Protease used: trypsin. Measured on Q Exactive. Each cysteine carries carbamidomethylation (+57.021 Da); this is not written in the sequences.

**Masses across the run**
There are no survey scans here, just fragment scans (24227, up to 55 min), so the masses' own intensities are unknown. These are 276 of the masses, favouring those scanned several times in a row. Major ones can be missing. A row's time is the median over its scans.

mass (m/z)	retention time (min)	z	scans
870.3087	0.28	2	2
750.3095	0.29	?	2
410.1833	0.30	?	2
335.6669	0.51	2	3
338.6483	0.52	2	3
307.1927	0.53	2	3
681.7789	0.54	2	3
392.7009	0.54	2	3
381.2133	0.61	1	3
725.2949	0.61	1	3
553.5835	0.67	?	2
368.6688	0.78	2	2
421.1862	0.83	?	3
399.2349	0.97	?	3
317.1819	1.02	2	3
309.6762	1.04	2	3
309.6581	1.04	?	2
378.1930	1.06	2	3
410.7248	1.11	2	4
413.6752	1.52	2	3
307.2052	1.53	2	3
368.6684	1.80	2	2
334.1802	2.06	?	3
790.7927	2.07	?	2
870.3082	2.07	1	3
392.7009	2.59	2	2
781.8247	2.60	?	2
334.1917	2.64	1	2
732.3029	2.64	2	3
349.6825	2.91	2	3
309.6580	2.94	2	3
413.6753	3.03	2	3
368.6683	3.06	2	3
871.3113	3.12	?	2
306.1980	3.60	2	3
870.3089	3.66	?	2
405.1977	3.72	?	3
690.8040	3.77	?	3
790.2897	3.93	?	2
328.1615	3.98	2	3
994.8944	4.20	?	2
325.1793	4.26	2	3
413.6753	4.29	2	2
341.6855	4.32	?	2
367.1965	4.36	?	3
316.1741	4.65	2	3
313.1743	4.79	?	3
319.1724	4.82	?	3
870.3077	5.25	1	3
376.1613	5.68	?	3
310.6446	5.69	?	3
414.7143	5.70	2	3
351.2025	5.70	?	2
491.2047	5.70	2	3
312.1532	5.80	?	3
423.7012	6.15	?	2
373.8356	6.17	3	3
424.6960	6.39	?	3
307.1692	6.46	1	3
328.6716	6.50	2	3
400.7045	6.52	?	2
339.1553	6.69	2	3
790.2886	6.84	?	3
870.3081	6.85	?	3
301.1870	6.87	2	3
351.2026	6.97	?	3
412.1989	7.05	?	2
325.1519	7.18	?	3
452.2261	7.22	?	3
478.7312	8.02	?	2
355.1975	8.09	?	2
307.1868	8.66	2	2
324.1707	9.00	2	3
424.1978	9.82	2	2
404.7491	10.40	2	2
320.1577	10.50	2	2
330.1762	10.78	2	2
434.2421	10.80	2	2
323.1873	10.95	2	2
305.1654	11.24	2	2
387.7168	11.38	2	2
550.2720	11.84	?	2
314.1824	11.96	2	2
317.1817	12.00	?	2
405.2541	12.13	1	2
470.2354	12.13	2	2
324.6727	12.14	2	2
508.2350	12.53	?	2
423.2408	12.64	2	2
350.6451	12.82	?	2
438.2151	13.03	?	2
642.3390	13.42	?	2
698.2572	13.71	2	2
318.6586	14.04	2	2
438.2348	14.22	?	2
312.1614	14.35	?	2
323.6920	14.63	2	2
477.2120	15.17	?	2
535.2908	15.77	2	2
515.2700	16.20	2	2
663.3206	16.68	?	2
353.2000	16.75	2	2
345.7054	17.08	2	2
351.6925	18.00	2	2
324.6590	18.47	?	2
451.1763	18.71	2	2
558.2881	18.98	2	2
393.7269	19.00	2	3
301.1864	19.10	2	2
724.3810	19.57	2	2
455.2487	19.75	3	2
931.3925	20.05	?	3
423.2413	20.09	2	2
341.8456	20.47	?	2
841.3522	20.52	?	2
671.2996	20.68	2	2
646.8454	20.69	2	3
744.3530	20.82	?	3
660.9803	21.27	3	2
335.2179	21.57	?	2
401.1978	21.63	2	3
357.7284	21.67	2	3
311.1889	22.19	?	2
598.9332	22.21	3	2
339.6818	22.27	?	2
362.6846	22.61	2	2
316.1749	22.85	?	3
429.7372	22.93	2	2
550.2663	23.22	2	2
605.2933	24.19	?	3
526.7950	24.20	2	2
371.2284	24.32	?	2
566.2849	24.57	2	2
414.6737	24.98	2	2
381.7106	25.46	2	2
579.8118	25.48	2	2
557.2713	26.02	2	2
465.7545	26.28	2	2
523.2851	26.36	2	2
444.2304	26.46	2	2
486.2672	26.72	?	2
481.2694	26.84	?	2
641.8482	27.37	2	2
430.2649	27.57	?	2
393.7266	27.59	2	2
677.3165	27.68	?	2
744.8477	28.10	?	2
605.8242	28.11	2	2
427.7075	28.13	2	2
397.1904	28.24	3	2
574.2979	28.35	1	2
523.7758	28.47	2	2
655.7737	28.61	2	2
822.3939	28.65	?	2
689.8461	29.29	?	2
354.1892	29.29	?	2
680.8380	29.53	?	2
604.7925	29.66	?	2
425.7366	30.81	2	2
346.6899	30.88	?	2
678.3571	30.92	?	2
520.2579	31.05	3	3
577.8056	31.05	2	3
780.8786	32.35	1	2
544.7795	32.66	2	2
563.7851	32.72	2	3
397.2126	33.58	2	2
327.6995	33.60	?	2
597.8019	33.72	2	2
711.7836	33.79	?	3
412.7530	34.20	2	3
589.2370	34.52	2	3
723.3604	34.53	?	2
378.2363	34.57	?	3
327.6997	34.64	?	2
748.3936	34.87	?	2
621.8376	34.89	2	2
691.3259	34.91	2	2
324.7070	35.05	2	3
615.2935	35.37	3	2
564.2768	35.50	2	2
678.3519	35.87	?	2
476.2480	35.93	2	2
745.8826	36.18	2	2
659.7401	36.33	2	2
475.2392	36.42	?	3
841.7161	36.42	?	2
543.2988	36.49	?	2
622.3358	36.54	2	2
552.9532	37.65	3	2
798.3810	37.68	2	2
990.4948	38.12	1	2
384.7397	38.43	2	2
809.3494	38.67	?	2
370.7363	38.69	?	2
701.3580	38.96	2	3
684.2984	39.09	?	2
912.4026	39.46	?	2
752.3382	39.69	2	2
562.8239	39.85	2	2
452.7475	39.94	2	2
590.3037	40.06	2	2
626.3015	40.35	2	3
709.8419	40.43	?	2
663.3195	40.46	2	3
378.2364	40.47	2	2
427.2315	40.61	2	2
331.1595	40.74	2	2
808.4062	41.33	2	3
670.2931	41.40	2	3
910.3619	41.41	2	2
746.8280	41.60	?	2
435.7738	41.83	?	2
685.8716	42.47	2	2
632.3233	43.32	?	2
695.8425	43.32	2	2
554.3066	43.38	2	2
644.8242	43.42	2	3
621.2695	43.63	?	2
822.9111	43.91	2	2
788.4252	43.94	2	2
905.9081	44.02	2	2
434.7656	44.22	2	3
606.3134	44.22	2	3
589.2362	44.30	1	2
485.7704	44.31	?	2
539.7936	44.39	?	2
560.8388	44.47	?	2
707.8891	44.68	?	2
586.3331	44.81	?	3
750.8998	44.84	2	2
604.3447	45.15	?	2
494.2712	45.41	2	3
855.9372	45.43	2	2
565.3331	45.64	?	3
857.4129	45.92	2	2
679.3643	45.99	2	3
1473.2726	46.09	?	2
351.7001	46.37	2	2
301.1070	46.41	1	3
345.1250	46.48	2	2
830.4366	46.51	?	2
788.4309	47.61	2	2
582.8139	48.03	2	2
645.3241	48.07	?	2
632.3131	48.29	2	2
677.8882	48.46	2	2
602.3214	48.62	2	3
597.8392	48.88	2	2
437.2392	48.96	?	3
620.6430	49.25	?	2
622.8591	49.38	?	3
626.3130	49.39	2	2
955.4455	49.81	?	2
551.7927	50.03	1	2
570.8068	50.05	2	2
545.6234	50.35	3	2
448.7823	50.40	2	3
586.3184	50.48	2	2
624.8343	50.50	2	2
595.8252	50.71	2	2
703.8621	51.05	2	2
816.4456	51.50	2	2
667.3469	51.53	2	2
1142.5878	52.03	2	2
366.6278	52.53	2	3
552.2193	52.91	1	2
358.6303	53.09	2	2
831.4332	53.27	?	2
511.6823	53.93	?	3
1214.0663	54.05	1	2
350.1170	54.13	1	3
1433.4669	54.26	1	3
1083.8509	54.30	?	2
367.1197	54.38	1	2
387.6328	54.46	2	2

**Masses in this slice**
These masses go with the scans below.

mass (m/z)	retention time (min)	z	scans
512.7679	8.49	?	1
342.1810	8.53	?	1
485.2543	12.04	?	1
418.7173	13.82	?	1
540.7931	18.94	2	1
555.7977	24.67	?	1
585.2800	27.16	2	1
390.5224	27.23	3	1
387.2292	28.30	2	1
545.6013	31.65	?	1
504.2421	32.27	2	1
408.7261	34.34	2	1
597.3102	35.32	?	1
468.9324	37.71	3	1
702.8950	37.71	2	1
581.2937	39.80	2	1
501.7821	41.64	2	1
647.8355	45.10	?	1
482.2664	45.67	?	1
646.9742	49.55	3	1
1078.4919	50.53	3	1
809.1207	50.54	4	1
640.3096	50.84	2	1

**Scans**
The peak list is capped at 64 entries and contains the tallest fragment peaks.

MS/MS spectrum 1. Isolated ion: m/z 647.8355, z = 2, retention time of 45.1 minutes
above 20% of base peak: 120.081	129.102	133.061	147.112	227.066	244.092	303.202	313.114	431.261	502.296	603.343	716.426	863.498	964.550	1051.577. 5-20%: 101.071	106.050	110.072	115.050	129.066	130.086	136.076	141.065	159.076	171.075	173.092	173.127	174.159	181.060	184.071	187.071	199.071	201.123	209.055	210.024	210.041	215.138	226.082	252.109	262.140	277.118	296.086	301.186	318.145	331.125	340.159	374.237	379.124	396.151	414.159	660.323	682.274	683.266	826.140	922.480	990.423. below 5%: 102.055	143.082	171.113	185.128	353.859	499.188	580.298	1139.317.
First choice: DQSTFLTAGAGVK (99%)
Fragment ions: 101.071 imm. Q | 120.081 imm. F | 129.066 int AG | 129.102 y1-H2O | 130.086 y1-NH3 | 147.112 y1 | 173.092 int TA | 215.138 int LT | 226.082 b2-H2O | 227.066 b2-NH3 | 244.092 b2 | 303.202 y3 | 313.114 b3-H2O | 331.125 b3 | 374.237 y4 | 414.159 b4-H2O | 431.261 y5 | 502.296 y6 | 603.343 y7 | 716.426 y8 | 863.498 y9 | 964.550 y10 | 1051.577 y11

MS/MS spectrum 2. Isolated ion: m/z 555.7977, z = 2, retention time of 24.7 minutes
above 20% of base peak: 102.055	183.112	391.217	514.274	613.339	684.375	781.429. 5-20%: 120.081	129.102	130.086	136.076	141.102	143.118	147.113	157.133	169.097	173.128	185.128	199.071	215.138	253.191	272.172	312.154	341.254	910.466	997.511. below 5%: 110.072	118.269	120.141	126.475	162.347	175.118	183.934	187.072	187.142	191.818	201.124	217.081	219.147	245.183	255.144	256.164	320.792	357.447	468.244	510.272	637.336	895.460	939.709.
First choice: LSEPAVQNPR (99%)
Fragment ions: 102.055 imm. E | 141.102 int PA-CO | 169.097 int PA | 173.128 a2 | 175.118 y1 | 183.112 b2-H2O | 199.071 int SE-H2O | 201.124 b2 | 217.081 int SE | 255.144 y2-NH3 | 272.172 y2 | 312.154 b3-H2O | 391.217 y7(2+) | 514.274 y4 | 613.339 y5 | 684.375 y6 | 781.429 y7 | 910.466 y8 | 997.511 y9

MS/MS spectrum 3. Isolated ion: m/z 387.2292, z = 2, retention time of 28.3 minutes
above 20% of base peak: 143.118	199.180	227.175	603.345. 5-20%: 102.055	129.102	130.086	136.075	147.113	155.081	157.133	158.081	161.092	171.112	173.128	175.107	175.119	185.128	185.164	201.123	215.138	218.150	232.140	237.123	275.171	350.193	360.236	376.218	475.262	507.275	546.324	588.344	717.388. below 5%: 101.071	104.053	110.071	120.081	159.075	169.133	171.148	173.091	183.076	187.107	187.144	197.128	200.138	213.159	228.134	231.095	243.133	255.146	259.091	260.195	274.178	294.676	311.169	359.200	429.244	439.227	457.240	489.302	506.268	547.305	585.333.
First choice: GLGGLTGAK (99%)
Fragment ions: 129.102 y1-H2O | 130.086 y1-NH3 | 143.118 a2 | 147.113 y1 | 159.075 int TG | 171.112 b2 | 187.144 int LT-CO | 197.128 int LT-H2O | 200.138 a3 | 201.123 y2-NH3 | 215.138 int LT | 218.150 y2 | 228.134 b3 | 275.171 y3 | 376.218 y4 | 489.302 y5 | 546.324 y6 | 585.333 y7-H2O | 603.345 y7
Probable second peptide in the scan: EALEELDKGR/3 at m/z 387.20, with 175.119 y1 | 232.140 y2 | 360.236 y3 | 475.262 y4 | 588.344 y5 | 717.388 y6

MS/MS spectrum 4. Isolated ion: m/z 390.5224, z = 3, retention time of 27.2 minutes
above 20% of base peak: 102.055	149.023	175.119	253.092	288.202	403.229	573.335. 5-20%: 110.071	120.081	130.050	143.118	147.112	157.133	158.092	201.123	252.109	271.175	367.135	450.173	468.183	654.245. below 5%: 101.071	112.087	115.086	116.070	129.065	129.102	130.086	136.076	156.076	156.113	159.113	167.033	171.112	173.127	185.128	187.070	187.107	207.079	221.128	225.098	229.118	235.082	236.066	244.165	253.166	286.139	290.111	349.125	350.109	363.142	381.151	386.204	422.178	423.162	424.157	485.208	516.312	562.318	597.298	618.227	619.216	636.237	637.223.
First choice: DHNTEGLDIR (99%)
Fragment ions: 102.055 imm. E | 110.071 imm. H | 112.087 imm. R-NH3 | 143.118 int GL-CO | 158.092 y1-NH3 | 171.112 int GL | 175.119 y1 | 187.070 int EG | 201.123 int LD-CO | 225.098 a2 | 229.118 int LD | 235.082 b2-H2O | 252.109 int HN | 253.092 b2 | 271.175 y2-NH3 | 286.139 int GLD | 288.202 y2 | 290.111 b5-H2O(2+) | 349.125 b3-H2O | 350.109 b3-NH3 | 367.135 b3 | 386.204 y3-NH3 | 403.229 y3 | 450.173 b4-H2O | 468.183 b4 | 516.312 y4 | 573.335 y5 | 636.237 b6-H2O | 637.223 b6-NH3 | 654.245 b6

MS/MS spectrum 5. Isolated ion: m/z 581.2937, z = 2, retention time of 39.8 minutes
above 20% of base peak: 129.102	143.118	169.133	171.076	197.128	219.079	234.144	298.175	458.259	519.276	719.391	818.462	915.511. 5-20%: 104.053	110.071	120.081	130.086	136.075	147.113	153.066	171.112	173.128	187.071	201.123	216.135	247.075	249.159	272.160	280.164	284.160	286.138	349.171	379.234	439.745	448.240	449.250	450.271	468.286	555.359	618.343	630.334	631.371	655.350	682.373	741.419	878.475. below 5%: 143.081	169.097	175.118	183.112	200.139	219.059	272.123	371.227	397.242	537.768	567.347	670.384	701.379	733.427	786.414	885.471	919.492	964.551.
First choice: DMPVTVAVDSK (99%)
Fragment ions: 104.053 imm. M | 129.102 y1-H2O | 130.086 y1-NH3 | 143.118 int VA-CO | 147.113 y1 | 169.133 int PV-CO | 171.112 int VA | 173.128 int VT-CO | 183.112 int VT-H2O | 197.128 int PV | 201.123 int VT | 216.135 y2-H2O | 219.079 a2 | 234.144 y2 | 247.075 b2 | 272.160 int TVA | 280.164 int PVT-H2O | 286.138 int AVD | 298.175 int PVT | 349.171 y3 | 371.227 int VTVA | 397.242 int PVTV | 448.240 y4 | 449.250 y9-H2O(2+) | 458.259 y9(2+) | 519.276 y5 | 567.347 int PVTVAV | 618.343 y6 | 701.379 y7-H2O | 719.391 y7 | 818.462 y8 | 915.511 y9

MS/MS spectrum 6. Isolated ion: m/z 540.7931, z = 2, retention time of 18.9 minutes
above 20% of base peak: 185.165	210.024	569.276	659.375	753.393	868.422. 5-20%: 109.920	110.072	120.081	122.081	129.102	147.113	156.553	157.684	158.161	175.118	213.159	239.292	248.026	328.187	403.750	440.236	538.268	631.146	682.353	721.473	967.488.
First choice: IVDAIEHQR (99%)
Fragment ions: 110.072 imm. H | 175.118 y1 | 185.165 a2 | 213.159 b2 | 328.187 b3 | 440.236 y3 | 569.276 y4 | 682.353 y5 | 753.393 y6 | 868.422 y7 | 967.488 y8

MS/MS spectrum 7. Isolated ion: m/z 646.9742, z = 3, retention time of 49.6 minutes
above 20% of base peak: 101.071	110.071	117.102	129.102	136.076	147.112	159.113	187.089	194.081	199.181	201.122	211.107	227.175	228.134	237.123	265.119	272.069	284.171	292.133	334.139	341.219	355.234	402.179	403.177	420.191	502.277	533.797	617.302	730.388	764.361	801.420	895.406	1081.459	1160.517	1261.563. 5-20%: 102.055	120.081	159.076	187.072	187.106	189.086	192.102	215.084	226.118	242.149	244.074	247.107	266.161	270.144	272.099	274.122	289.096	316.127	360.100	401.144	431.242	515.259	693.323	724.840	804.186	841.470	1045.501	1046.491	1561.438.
First choice: VQYTSVTDDEALDAFHK (99%)
Fragment ions: 101.071 imm. Q | 102.055 imm. E | 110.071 imm. H | 120.081 imm. F | 129.102 y1-H2O | 136.076 imm. Y | 147.112 y1 | 211.107 b2-NH3 | 228.134 b2 | 266.161 y2-H2O | 284.171 y2 | 334.139 int DAF | 360.100 int DDE | 431.242 y3 | 502.277 y4 | 617.302 y5 | 730.388 y6 | 801.420 y7 | 1045.501 y9 | 1160.517 y10 | 1261.563 y11

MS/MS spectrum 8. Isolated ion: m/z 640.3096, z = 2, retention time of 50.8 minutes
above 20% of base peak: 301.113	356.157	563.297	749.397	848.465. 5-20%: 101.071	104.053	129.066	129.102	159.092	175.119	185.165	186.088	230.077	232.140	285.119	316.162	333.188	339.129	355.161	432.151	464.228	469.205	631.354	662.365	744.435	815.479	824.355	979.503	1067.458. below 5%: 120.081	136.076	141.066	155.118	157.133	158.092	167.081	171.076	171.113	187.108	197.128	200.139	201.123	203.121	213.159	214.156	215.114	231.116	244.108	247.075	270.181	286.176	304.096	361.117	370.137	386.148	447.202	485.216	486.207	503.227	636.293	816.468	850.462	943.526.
First choice: AGGDMVSVVMTGR (99%)
Fragment ions: 101.071 a2 | 104.053 imm. M | 129.066 b2 | 158.092 a3 | 175.119 y1 | 186.088 b3 | 187.108 int VS | 203.121 int MV-CO | 215.114 y2-NH3 | 230.077 int GGD | 231.116 int MV | 232.140 y2 | 247.075 int DM | 286.176 int VSV | 301.113 b4 | 304.096 int GDM | 316.162 y3-NH3 | 333.188 y3 | 361.117 int GGDM | 432.151 b5 | 447.202 y4-NH3 | 464.228 y4 | 563.297 y5 | 662.365 y6 | 749.397 y7 | 848.465 y8 | 979.503 y9

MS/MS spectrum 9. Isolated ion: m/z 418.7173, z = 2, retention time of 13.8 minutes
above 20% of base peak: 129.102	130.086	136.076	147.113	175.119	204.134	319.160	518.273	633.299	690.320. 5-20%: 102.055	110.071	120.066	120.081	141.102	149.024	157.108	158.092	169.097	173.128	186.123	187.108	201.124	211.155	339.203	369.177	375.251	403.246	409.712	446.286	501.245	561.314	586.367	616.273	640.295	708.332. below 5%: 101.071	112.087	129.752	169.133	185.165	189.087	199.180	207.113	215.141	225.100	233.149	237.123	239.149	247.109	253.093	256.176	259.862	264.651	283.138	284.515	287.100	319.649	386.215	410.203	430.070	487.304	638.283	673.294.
First choice: RVFDDGK (99%)
Fragment ions: 112.087 imm. R-NH3 | 120.081 imm. F | 129.102 y1-H2O | 130.086 y1-NH3 | 147.113 y1 | 186.123 y2-H2O | 187.108 y2-NH3 | 204.134 y2 | 239.149 b2-NH3 | 256.176 b2 | 319.160 y3 | 375.251 a3 | 386.215 b3-NH3 | 403.246 b3 | 409.712 parent-H2O(2+) | 410.203 parent-NH3(2+) | 501.245 b4-NH3 | 518.273 b4 | 616.273 b5-NH3 | 633.299 b5 | 673.294 b6-NH3 | 690.320 b6

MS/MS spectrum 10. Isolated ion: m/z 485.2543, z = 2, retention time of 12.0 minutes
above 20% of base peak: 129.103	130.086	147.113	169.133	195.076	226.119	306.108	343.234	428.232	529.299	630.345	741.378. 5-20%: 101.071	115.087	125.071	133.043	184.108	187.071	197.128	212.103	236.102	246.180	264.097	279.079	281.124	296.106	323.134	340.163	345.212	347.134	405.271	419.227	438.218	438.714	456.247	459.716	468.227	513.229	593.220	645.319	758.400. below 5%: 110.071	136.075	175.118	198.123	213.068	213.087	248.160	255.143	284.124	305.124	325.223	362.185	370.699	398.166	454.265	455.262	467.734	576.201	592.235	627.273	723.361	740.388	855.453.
First choice: NPQTGEPVK (99%)
Fragment ions: 101.071 imm. Q | 129.103 y1-H2O | 130.086 y1-NH3 | 147.113 y1 | 169.133 int PV-CO | 184.108 a2 | 187.071 int GE | 195.076 b2-NH3 | 197.128 int PV | 198.123 int PQ-CO | 212.103 b2 | 226.119 int PQ | 246.180 y2 | 284.124 int GEP | 323.134 b3-NH3 | 325.223 y3-H2O | 340.163 b3 | 343.234 y3 | 370.699 y7-H2O(2+) | 419.227 y8-H2O(2+) | 428.232 y8(2+) | 454.265 y4-H2O | 513.229 int PQTGE | 529.299 y5 | 627.273 b6 | 630.345 y6 | 740.388 y7-H2O | 741.378 y7-NH3 | 758.400 y7 | 855.453 y8

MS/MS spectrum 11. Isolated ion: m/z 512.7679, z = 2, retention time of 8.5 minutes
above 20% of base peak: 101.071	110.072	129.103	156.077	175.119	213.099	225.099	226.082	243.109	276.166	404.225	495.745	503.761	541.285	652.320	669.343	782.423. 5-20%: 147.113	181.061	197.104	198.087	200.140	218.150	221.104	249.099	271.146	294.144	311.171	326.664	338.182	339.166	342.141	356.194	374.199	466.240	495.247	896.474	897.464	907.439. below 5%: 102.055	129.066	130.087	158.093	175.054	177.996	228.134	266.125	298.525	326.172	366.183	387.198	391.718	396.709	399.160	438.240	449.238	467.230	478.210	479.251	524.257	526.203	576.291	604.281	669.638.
First choice: QNLQHQTR (99%)
Fragment ions: 101.071 a1 | 110.072 imm. H | 158.093 y1-NH3 | 175.119 y1 | 200.140 int NL-CO | 225.099 b2-H2O | 226.082 b2-NH3 | 228.134 int NL | 243.109 b2 | 266.125 int QH | 271.146 y4(2+) | 276.166 y2 | 326.172 y5-H2O(2+) | 326.664 y5-NH3(2+) | 338.182 b3-H2O | 339.166 b3-NH3 | 356.194 b3 | 366.183 b6-H2O(2+) | 387.198 y3-NH3 | 391.718 y6(2+) | 404.225 y3 | 466.240 b4-H2O | 467.230 b4-NH3 | 503.761 parent-H2O(2+) | 524.257 y4-NH3 | 541.285 y4 | 604.281 b5-NH3 | 652.320 y5-NH3 | 669.343 y5 | 782.423 y6 | 896.474 y7

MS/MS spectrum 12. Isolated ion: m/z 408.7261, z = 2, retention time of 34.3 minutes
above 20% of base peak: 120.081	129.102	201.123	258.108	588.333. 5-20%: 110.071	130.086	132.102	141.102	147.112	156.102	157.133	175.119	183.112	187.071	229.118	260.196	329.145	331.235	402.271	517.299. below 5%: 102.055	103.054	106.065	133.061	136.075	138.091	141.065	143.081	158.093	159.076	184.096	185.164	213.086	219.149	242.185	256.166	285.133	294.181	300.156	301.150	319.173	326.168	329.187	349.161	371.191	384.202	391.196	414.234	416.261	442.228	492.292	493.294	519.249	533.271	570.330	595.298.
First choice: DLADAALK (50%); DLADAAIK (50%)
Fragment ions for the first candidate: 129.102 y1-H2O | 130.086 y1-NH3 | 143.081 int AA | 147.112 y1 | 159.076 int AD-CO | 187.071 int AD | 201.123 a2 | 229.118 b2 | 242.185 y2-H2O | 256.166 int AAL | 258.108 int ADA | 260.196 y2 | 300.156 b3 | 329.145 int ADAA | 331.235 y3 | 371.191 int LADA | 402.271 y4 | 517.299 y5 | 588.333 y6

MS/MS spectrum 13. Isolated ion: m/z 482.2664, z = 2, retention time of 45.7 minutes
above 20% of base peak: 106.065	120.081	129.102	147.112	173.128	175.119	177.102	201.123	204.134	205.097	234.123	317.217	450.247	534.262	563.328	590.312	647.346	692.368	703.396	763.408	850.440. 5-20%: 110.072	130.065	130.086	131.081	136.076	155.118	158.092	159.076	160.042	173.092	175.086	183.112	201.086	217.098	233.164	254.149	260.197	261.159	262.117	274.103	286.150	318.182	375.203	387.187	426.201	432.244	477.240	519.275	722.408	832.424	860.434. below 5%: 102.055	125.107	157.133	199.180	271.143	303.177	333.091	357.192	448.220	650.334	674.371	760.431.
First choice: LSAELFQR (99%)
Fragment ions: 102.055 imm. E | 120.081 imm. F | 158.092 y1-NH3 | 173.128 a2 | 175.119 y1 | 183.112 b2-H2O | 201.123 b2 | 254.149 b3-H2O | 286.150 y2-NH3 | 303.177 y2 | 450.247 y3 | 563.328 y4 | 692.368 y5 | 763.408 y6 | 832.424 y7-H2O | 850.440 y7
Probable second peptide in the scan: NFLASDLGK/2 at m/z 482.76, with 147.112 y1 | 204.134 y2 | 262.117 b2 | 317.217 y3 | 375.203 b3 | 432.244 y4 | 519.275 y5 | 590.312 y6 | 703.396 y7

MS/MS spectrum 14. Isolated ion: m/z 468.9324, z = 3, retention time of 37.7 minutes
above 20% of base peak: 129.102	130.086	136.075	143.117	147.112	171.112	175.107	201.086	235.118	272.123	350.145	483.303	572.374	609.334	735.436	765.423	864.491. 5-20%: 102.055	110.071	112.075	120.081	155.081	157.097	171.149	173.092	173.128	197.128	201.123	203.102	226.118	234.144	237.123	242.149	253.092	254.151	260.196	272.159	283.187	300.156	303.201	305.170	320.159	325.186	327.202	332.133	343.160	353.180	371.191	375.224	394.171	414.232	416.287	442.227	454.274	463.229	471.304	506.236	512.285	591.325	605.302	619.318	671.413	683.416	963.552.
First choice: VAEAAVVGVPHDIK (99%)
Fragment ions: 102.055 imm. E | 110.071 imm. H | 129.102 y1-H2O | 130.086 y1-NH3 | 143.117 a2 | 147.112 y1 | 157.097 int VG | 171.112 b2 | 173.092 int AE-CO | 197.128 int VP | 201.086 int AE | 235.118 int PH | 242.149 int AAV | 253.092 int HD | 254.151 int GVP | 260.196 y2 | 272.123 int AEA | 272.159 a3 | 300.156 b3 | 305.170 y5(2+) | 327.202 int AVVG | 343.160 int AEAA | 350.145 int PHD | 353.180 b4-H2O | 371.191 b4 | 375.224 y3 | 414.232 a5 | 442.227 b5 | 463.229 int PHDI | 512.285 y4 | 591.325 y5-H2O | 609.334 y5 | 765.423 y7 | 864.491 y8 | 963.552 y9

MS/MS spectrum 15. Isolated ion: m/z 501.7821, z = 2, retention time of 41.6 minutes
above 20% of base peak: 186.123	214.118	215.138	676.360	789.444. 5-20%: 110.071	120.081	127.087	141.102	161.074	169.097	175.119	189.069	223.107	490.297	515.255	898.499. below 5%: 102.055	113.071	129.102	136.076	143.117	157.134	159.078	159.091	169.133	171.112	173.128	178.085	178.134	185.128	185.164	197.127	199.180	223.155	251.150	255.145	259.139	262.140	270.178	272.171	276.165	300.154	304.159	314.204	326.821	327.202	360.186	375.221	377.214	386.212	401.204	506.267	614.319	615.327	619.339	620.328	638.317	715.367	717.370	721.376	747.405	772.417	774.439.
First choice: NVIGEITTR (99%)
Fragment ions: 102.055 imm. E | 143.117 int IG-CO | 171.112 int IG | 175.119 y1 | 186.123 a2 | 197.127 int IT-H2O | 214.118 b2 | 215.138 int IT | 259.139 y2-NH3 | 270.178 int VIG | 276.165 y2 | 300.154 int IGE | 327.202 b3 | 360.186 y3-NH3 | 377.214 y3 | 401.204 int GEIT | 490.297 y4 | 619.339 y5 | 676.360 y6 | 772.417 y7-NH3 | 789.444 y7

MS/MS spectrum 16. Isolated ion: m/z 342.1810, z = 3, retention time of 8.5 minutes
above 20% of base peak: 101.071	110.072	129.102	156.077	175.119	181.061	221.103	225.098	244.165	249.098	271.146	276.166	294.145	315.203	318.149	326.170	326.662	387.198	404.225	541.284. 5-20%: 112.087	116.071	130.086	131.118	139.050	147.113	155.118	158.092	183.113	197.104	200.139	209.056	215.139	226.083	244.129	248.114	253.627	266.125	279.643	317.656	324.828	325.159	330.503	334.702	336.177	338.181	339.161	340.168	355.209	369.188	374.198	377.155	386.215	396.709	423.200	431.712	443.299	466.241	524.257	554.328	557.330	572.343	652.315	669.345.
Same neutral mass as scan 11, in a different charge state and at about the same time. Shared peaks include that scan's y1, y2, y3, y4, y4(2+) and y5.
First choice: QNLQHQTR (99%)
Fragment ions: 101.071 a1 | 110.072 imm. H | 112.087 imm. R-NH3 | 158.092 y1-NH3 | 175.119 y1 | 225.098 b2-H2O | 226.083 b2-NH3 | 266.125 int QH | 271.146 y4(2+) | 276.166 y2 | 326.170 y5-H2O(2+) | 326.662 y5-NH3(2+) | 336.177 parent-H2O(3+) | 338.181 b3-H2O | 386.215 y3-H2O | 387.198 y3-NH3 | 404.225 y3 | 466.241 b4-H2O | 524.257 y4-NH3 | 541.284 y4 | 652.315 y5-NH3 | 669.345 y5

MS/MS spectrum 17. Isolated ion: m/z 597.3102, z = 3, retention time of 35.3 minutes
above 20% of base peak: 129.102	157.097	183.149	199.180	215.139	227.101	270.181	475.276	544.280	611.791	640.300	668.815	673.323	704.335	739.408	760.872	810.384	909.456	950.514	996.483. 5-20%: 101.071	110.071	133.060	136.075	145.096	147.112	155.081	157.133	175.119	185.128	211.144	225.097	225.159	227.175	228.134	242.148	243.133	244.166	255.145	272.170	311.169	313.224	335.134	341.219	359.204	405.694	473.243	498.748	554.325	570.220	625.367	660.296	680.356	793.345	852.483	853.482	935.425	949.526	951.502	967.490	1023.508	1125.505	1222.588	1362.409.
First choice: GVILAGGPESVHEANSPR (99%)
Fragment ions: 110.071 imm. H | 129.102 a2 | 155.081 int GP | 157.097 b2 | 157.133 int LA-CO | 175.119 y1 | 185.128 int LA | 199.180 int IL-CO | 227.101 int PE | 227.175 int IL | 242.148 int LAG | 255.145 y2-NH3 | 270.181 b3 | 272.170 y2 | 359.204 y3 | 405.694 y7(2+) | 473.243 y4 | 498.748 y9(2+) | 544.280 y5 | 611.791 y11(2+) | 640.300 y12(2+) | 660.296 y13-NH3(2+) | 668.815 y13(2+) | 673.323 y6 | 704.335 y14(2+) | 760.872 y15(2+) | 793.345 y7-NH3 | 810.384 y7 | 909.456 y8 | 996.483 y9 | 1222.588 y11

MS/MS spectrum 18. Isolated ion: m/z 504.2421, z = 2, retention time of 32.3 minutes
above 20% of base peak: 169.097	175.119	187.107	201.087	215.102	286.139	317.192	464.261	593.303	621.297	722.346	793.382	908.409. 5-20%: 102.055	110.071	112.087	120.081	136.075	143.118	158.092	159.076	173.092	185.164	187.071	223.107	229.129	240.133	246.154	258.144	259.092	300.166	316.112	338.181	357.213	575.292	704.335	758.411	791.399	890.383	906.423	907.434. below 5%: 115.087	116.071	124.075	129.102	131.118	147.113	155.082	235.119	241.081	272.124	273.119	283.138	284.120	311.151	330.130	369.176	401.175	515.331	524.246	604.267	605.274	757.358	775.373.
First choice: VDAEEFAAR (99%)
Fragment ions: 102.055 imm. E | 112.087 imm. R-NH3 | 120.081 imm. F | 158.092 y1-NH3 | 159.076 int DA-CO | 173.092 int AE-CO | 175.119 y1 | 187.071 int DA | 187.107 a2 | 201.087 int AE | 215.102 b2 | 229.129 y2-NH3 | 241.081 int EE-H2O | 246.154 y2 | 258.144 a3 | 259.092 int EE | 286.139 b3 | 300.166 y3-NH3 | 316.112 int DAE | 317.192 y3 | 330.130 int AEE | 464.261 y4 | 575.292 y5-H2O | 593.303 y5 | 704.335 y6-H2O | 722.346 y6 | 775.373 y7-H2O | 793.382 y7 | 908.409 y8

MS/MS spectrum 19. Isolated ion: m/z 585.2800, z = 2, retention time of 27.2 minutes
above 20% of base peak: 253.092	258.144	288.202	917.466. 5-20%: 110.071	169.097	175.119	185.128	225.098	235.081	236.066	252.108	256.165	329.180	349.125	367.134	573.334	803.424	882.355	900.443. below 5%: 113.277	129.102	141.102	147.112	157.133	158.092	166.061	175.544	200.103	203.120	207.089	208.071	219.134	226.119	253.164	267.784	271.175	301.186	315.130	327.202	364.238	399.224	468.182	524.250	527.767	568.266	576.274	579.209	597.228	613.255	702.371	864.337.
Same neutral mass as scan 4, at another charge and at about the same time. The peaks in common include scan 4's b2, b3, b4, y1, y2 and y5.
First choice: DHNTEGLDIR (99%)
Fragment ions: 110.071 imm. H | 158.092 y1-NH3 | 175.119 y1 | 225.098 a2 | 235.081 b2-H2O | 252.108 int HN | 253.092 b2 | 271.175 y2-NH3 | 288.202 y2 | 349.125 b3-H2O | 367.134 b3 | 399.224 int GLDI | 468.182 b4 | 527.767 y9(2+) | 573.334 y5 | 576.274 parent-H2O(2+) | 579.209 b5-H2O | 597.228 b5 | 702.371 y6 | 803.424 y7 | 882.355 b8 | 900.443 y8-NH3 | 917.466 y8

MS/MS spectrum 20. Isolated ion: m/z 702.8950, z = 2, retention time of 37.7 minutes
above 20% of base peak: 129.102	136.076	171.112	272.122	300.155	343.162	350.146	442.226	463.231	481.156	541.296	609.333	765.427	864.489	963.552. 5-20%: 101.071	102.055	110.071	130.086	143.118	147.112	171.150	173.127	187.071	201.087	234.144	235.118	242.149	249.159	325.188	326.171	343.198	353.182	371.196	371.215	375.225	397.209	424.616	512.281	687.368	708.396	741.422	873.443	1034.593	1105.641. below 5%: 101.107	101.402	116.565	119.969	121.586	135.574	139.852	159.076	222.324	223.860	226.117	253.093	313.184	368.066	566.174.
The same neutral mass as scan 14, in a different charge state and at about the same time. The peaks in common include that scan's b5, y1, y3, y4, y5, y7, y8 and y9.
First choice: VAEAAVVGVPHDIK (99%)
Fragment ions: 101.107 imm. K | 102.055 imm. E | 110.071 imm. H | 129.102 y1-H2O | 130.086 y1-NH3 | 143.118 a2 | 147.112 y1 | 171.112 b2 | 201.087 int AE | 235.118 int PH | 242.149 int AAV | 253.093 int HD | 272.122 int AEA | 300.155 b3 | 343.162 int AEAA | 343.198 a4 | 350.146 int PHD | 353.182 b4-H2O | 371.196 b4 | 375.225 y3 | 442.226 b5 | 463.231 int PHDI | 512.281 y4 | 541.296 b6 | 609.333 y5 | 708.396 y6 | 765.427 y7 | 864.489 y8 | 963.552 y9 | 1034.593 y10 | 1105.641 y11

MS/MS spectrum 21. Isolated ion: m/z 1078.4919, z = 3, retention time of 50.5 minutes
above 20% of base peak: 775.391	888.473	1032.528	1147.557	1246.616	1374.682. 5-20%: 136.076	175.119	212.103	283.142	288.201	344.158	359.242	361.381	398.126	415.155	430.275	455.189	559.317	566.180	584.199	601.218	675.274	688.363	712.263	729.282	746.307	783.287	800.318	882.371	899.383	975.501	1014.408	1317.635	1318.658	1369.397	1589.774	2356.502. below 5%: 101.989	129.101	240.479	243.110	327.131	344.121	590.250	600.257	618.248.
First choice: GGDNAGEGAAVDPNAGYGANTGAVDGSLSEEAALR (99%)
Fragment ions: 136.076 imm. Y | 175.119 y1 | 212.103 int PN | 243.110 int NAG | 288.201 y2 | 327.131 int DPN | 344.121 b4 | 344.158 int GANT | 359.242 y3 | 398.126 b5-NH3 | 415.155 b5 | 430.275 y4 | 559.317 y5 | 584.199 b7-NH3 | 601.218 b7 | 688.363 y6 | 729.282 b9 | 775.391 y7 | 783.287 b10-NH3 | 800.318 b10 | 888.473 y8 | 899.383 b11 | 975.501 y9 | 1014.408 b12 | 1032.528 y10 | 1147.557 y11 | 1246.616 y12 | 1374.682 y14 | 1589.774 y16

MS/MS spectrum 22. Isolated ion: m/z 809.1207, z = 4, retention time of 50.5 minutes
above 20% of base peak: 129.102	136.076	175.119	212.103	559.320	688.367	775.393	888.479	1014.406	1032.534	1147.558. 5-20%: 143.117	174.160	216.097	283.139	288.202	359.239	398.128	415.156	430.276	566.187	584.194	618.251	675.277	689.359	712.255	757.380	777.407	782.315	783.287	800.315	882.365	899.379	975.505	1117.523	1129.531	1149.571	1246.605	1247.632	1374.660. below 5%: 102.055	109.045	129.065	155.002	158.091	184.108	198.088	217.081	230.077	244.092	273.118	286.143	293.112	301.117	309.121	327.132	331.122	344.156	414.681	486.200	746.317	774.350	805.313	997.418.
Same neutral mass as scan 21, in a different charge state and at about the same time. Shared peaks include scan 21's y4, y5, y6, y7, y8, y9, y10 and y11.
First choice: GGDNAGEGAAVDPNAGYGANTGAVDGSLSEEAALR (99%)
Fragment ions: 102.055 imm. E | 129.065 int AG | 136.076 imm. Y | 158.091 y1-NH3 | 175.119 y1 | 184.108 int PN-CO | 198.088 int NT-H2O | 212.103 int PN | 216.097 int NT | 217.081 int SE | 230.077 b3 | 244.092 int GEG | 273.118 int NTG | 283.139 int PNA | 288.202 y2 | 327.132 int DPN | 344.156 int GANT | 359.239 y3 | 398.128 b5-NH3 | 415.156 b5 | 430.276 y4 | 559.320 y5 | 584.194 b7-NH3 | 688.367 y6 | 712.255 b9-NH3 | 757.380 y7-H2O | 775.393 y7 | 783.287 b10-NH3 | 800.315 b10 | 882.365 b11-NH3 | 888.479 y8 | 899.379 b11 | 975.505 y9 | 1014.406 b12 | 1032.534 y10 | 1147.558 y11

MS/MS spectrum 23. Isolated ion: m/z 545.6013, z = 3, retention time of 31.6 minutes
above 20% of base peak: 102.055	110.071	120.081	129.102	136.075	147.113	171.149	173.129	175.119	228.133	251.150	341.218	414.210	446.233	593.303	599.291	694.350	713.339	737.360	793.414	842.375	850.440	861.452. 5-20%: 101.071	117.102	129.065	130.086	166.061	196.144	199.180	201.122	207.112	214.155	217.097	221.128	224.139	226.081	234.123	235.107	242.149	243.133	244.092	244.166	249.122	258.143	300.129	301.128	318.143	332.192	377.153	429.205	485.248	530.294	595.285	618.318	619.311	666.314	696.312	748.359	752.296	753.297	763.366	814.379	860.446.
First choice: LHYANNEVTFNGQK (99%)
Fragment ions: 101.071 imm. Q | 102.055 imm. E | 110.071 imm. H | 120.081 imm. F | 129.102 y1-H2O | 130.086 y1-NH3 | 136.075 imm. Y | 147.113 y1 | 173.129 int VT-CO | 201.122 int VT | 207.112 int YA-CO | 221.128 int TF-CO | 226.081 int NE-H2O | 234.123 b4-H2O(2+) | 235.107 int YA | 243.133 b4(2+) | 244.092 int NE | 249.122 int TF | 251.150 b2 | 258.143 y2-NH3 | 300.129 int ANN | 301.128 int HY | 332.192 y3 | 414.210 b3 | 429.205 y4-NH3 | 446.233 y4 | 485.248 b4 | 593.303 y5 | 595.285 b10(2+) | 599.291 b5 | 694.350 y6 | 696.312 b6-NH3 | 713.339 b6 | 793.414 y7 | 814.379 a7 | 842.375 b7

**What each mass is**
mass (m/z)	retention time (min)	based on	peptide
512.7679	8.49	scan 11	QNLQHQTR
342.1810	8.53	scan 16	QNLQHQTR
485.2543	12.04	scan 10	NPQTGEPVK
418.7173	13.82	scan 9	RVFDDGK
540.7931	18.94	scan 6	IVDAIEHQR
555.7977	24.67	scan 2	LSEPAVQNPR
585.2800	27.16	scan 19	DHNTEGLDIR
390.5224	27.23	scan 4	DHNTEGLDIR
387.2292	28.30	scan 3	GLGGLTGAK
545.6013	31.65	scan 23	LHYANNEVTFNGQK
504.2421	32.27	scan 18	VDAEEFAAR
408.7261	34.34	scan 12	DLADAALK (I or L uncertain)
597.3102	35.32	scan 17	GVILAGGPESVHEANSPR
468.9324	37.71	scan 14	VAEAAVVGVPHDIK
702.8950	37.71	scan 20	VAEAAVVGVPHDIK
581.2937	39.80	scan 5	DMPVTVAVDSK
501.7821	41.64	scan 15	NVIGEITTR
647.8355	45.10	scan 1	DQSTFLTAGAGVK
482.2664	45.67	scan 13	LSAELFQR
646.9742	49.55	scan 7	VQYTSVTDDEALDAFHK
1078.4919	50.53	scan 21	GGDNAGEGAAVDPNAGYGANTGAVDGSLSEEAALR
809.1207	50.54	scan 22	GGDNAGEGAAVDPNAGYGANTGAVDGSLSEEAALR
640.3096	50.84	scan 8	AGGDMVSVVMTGR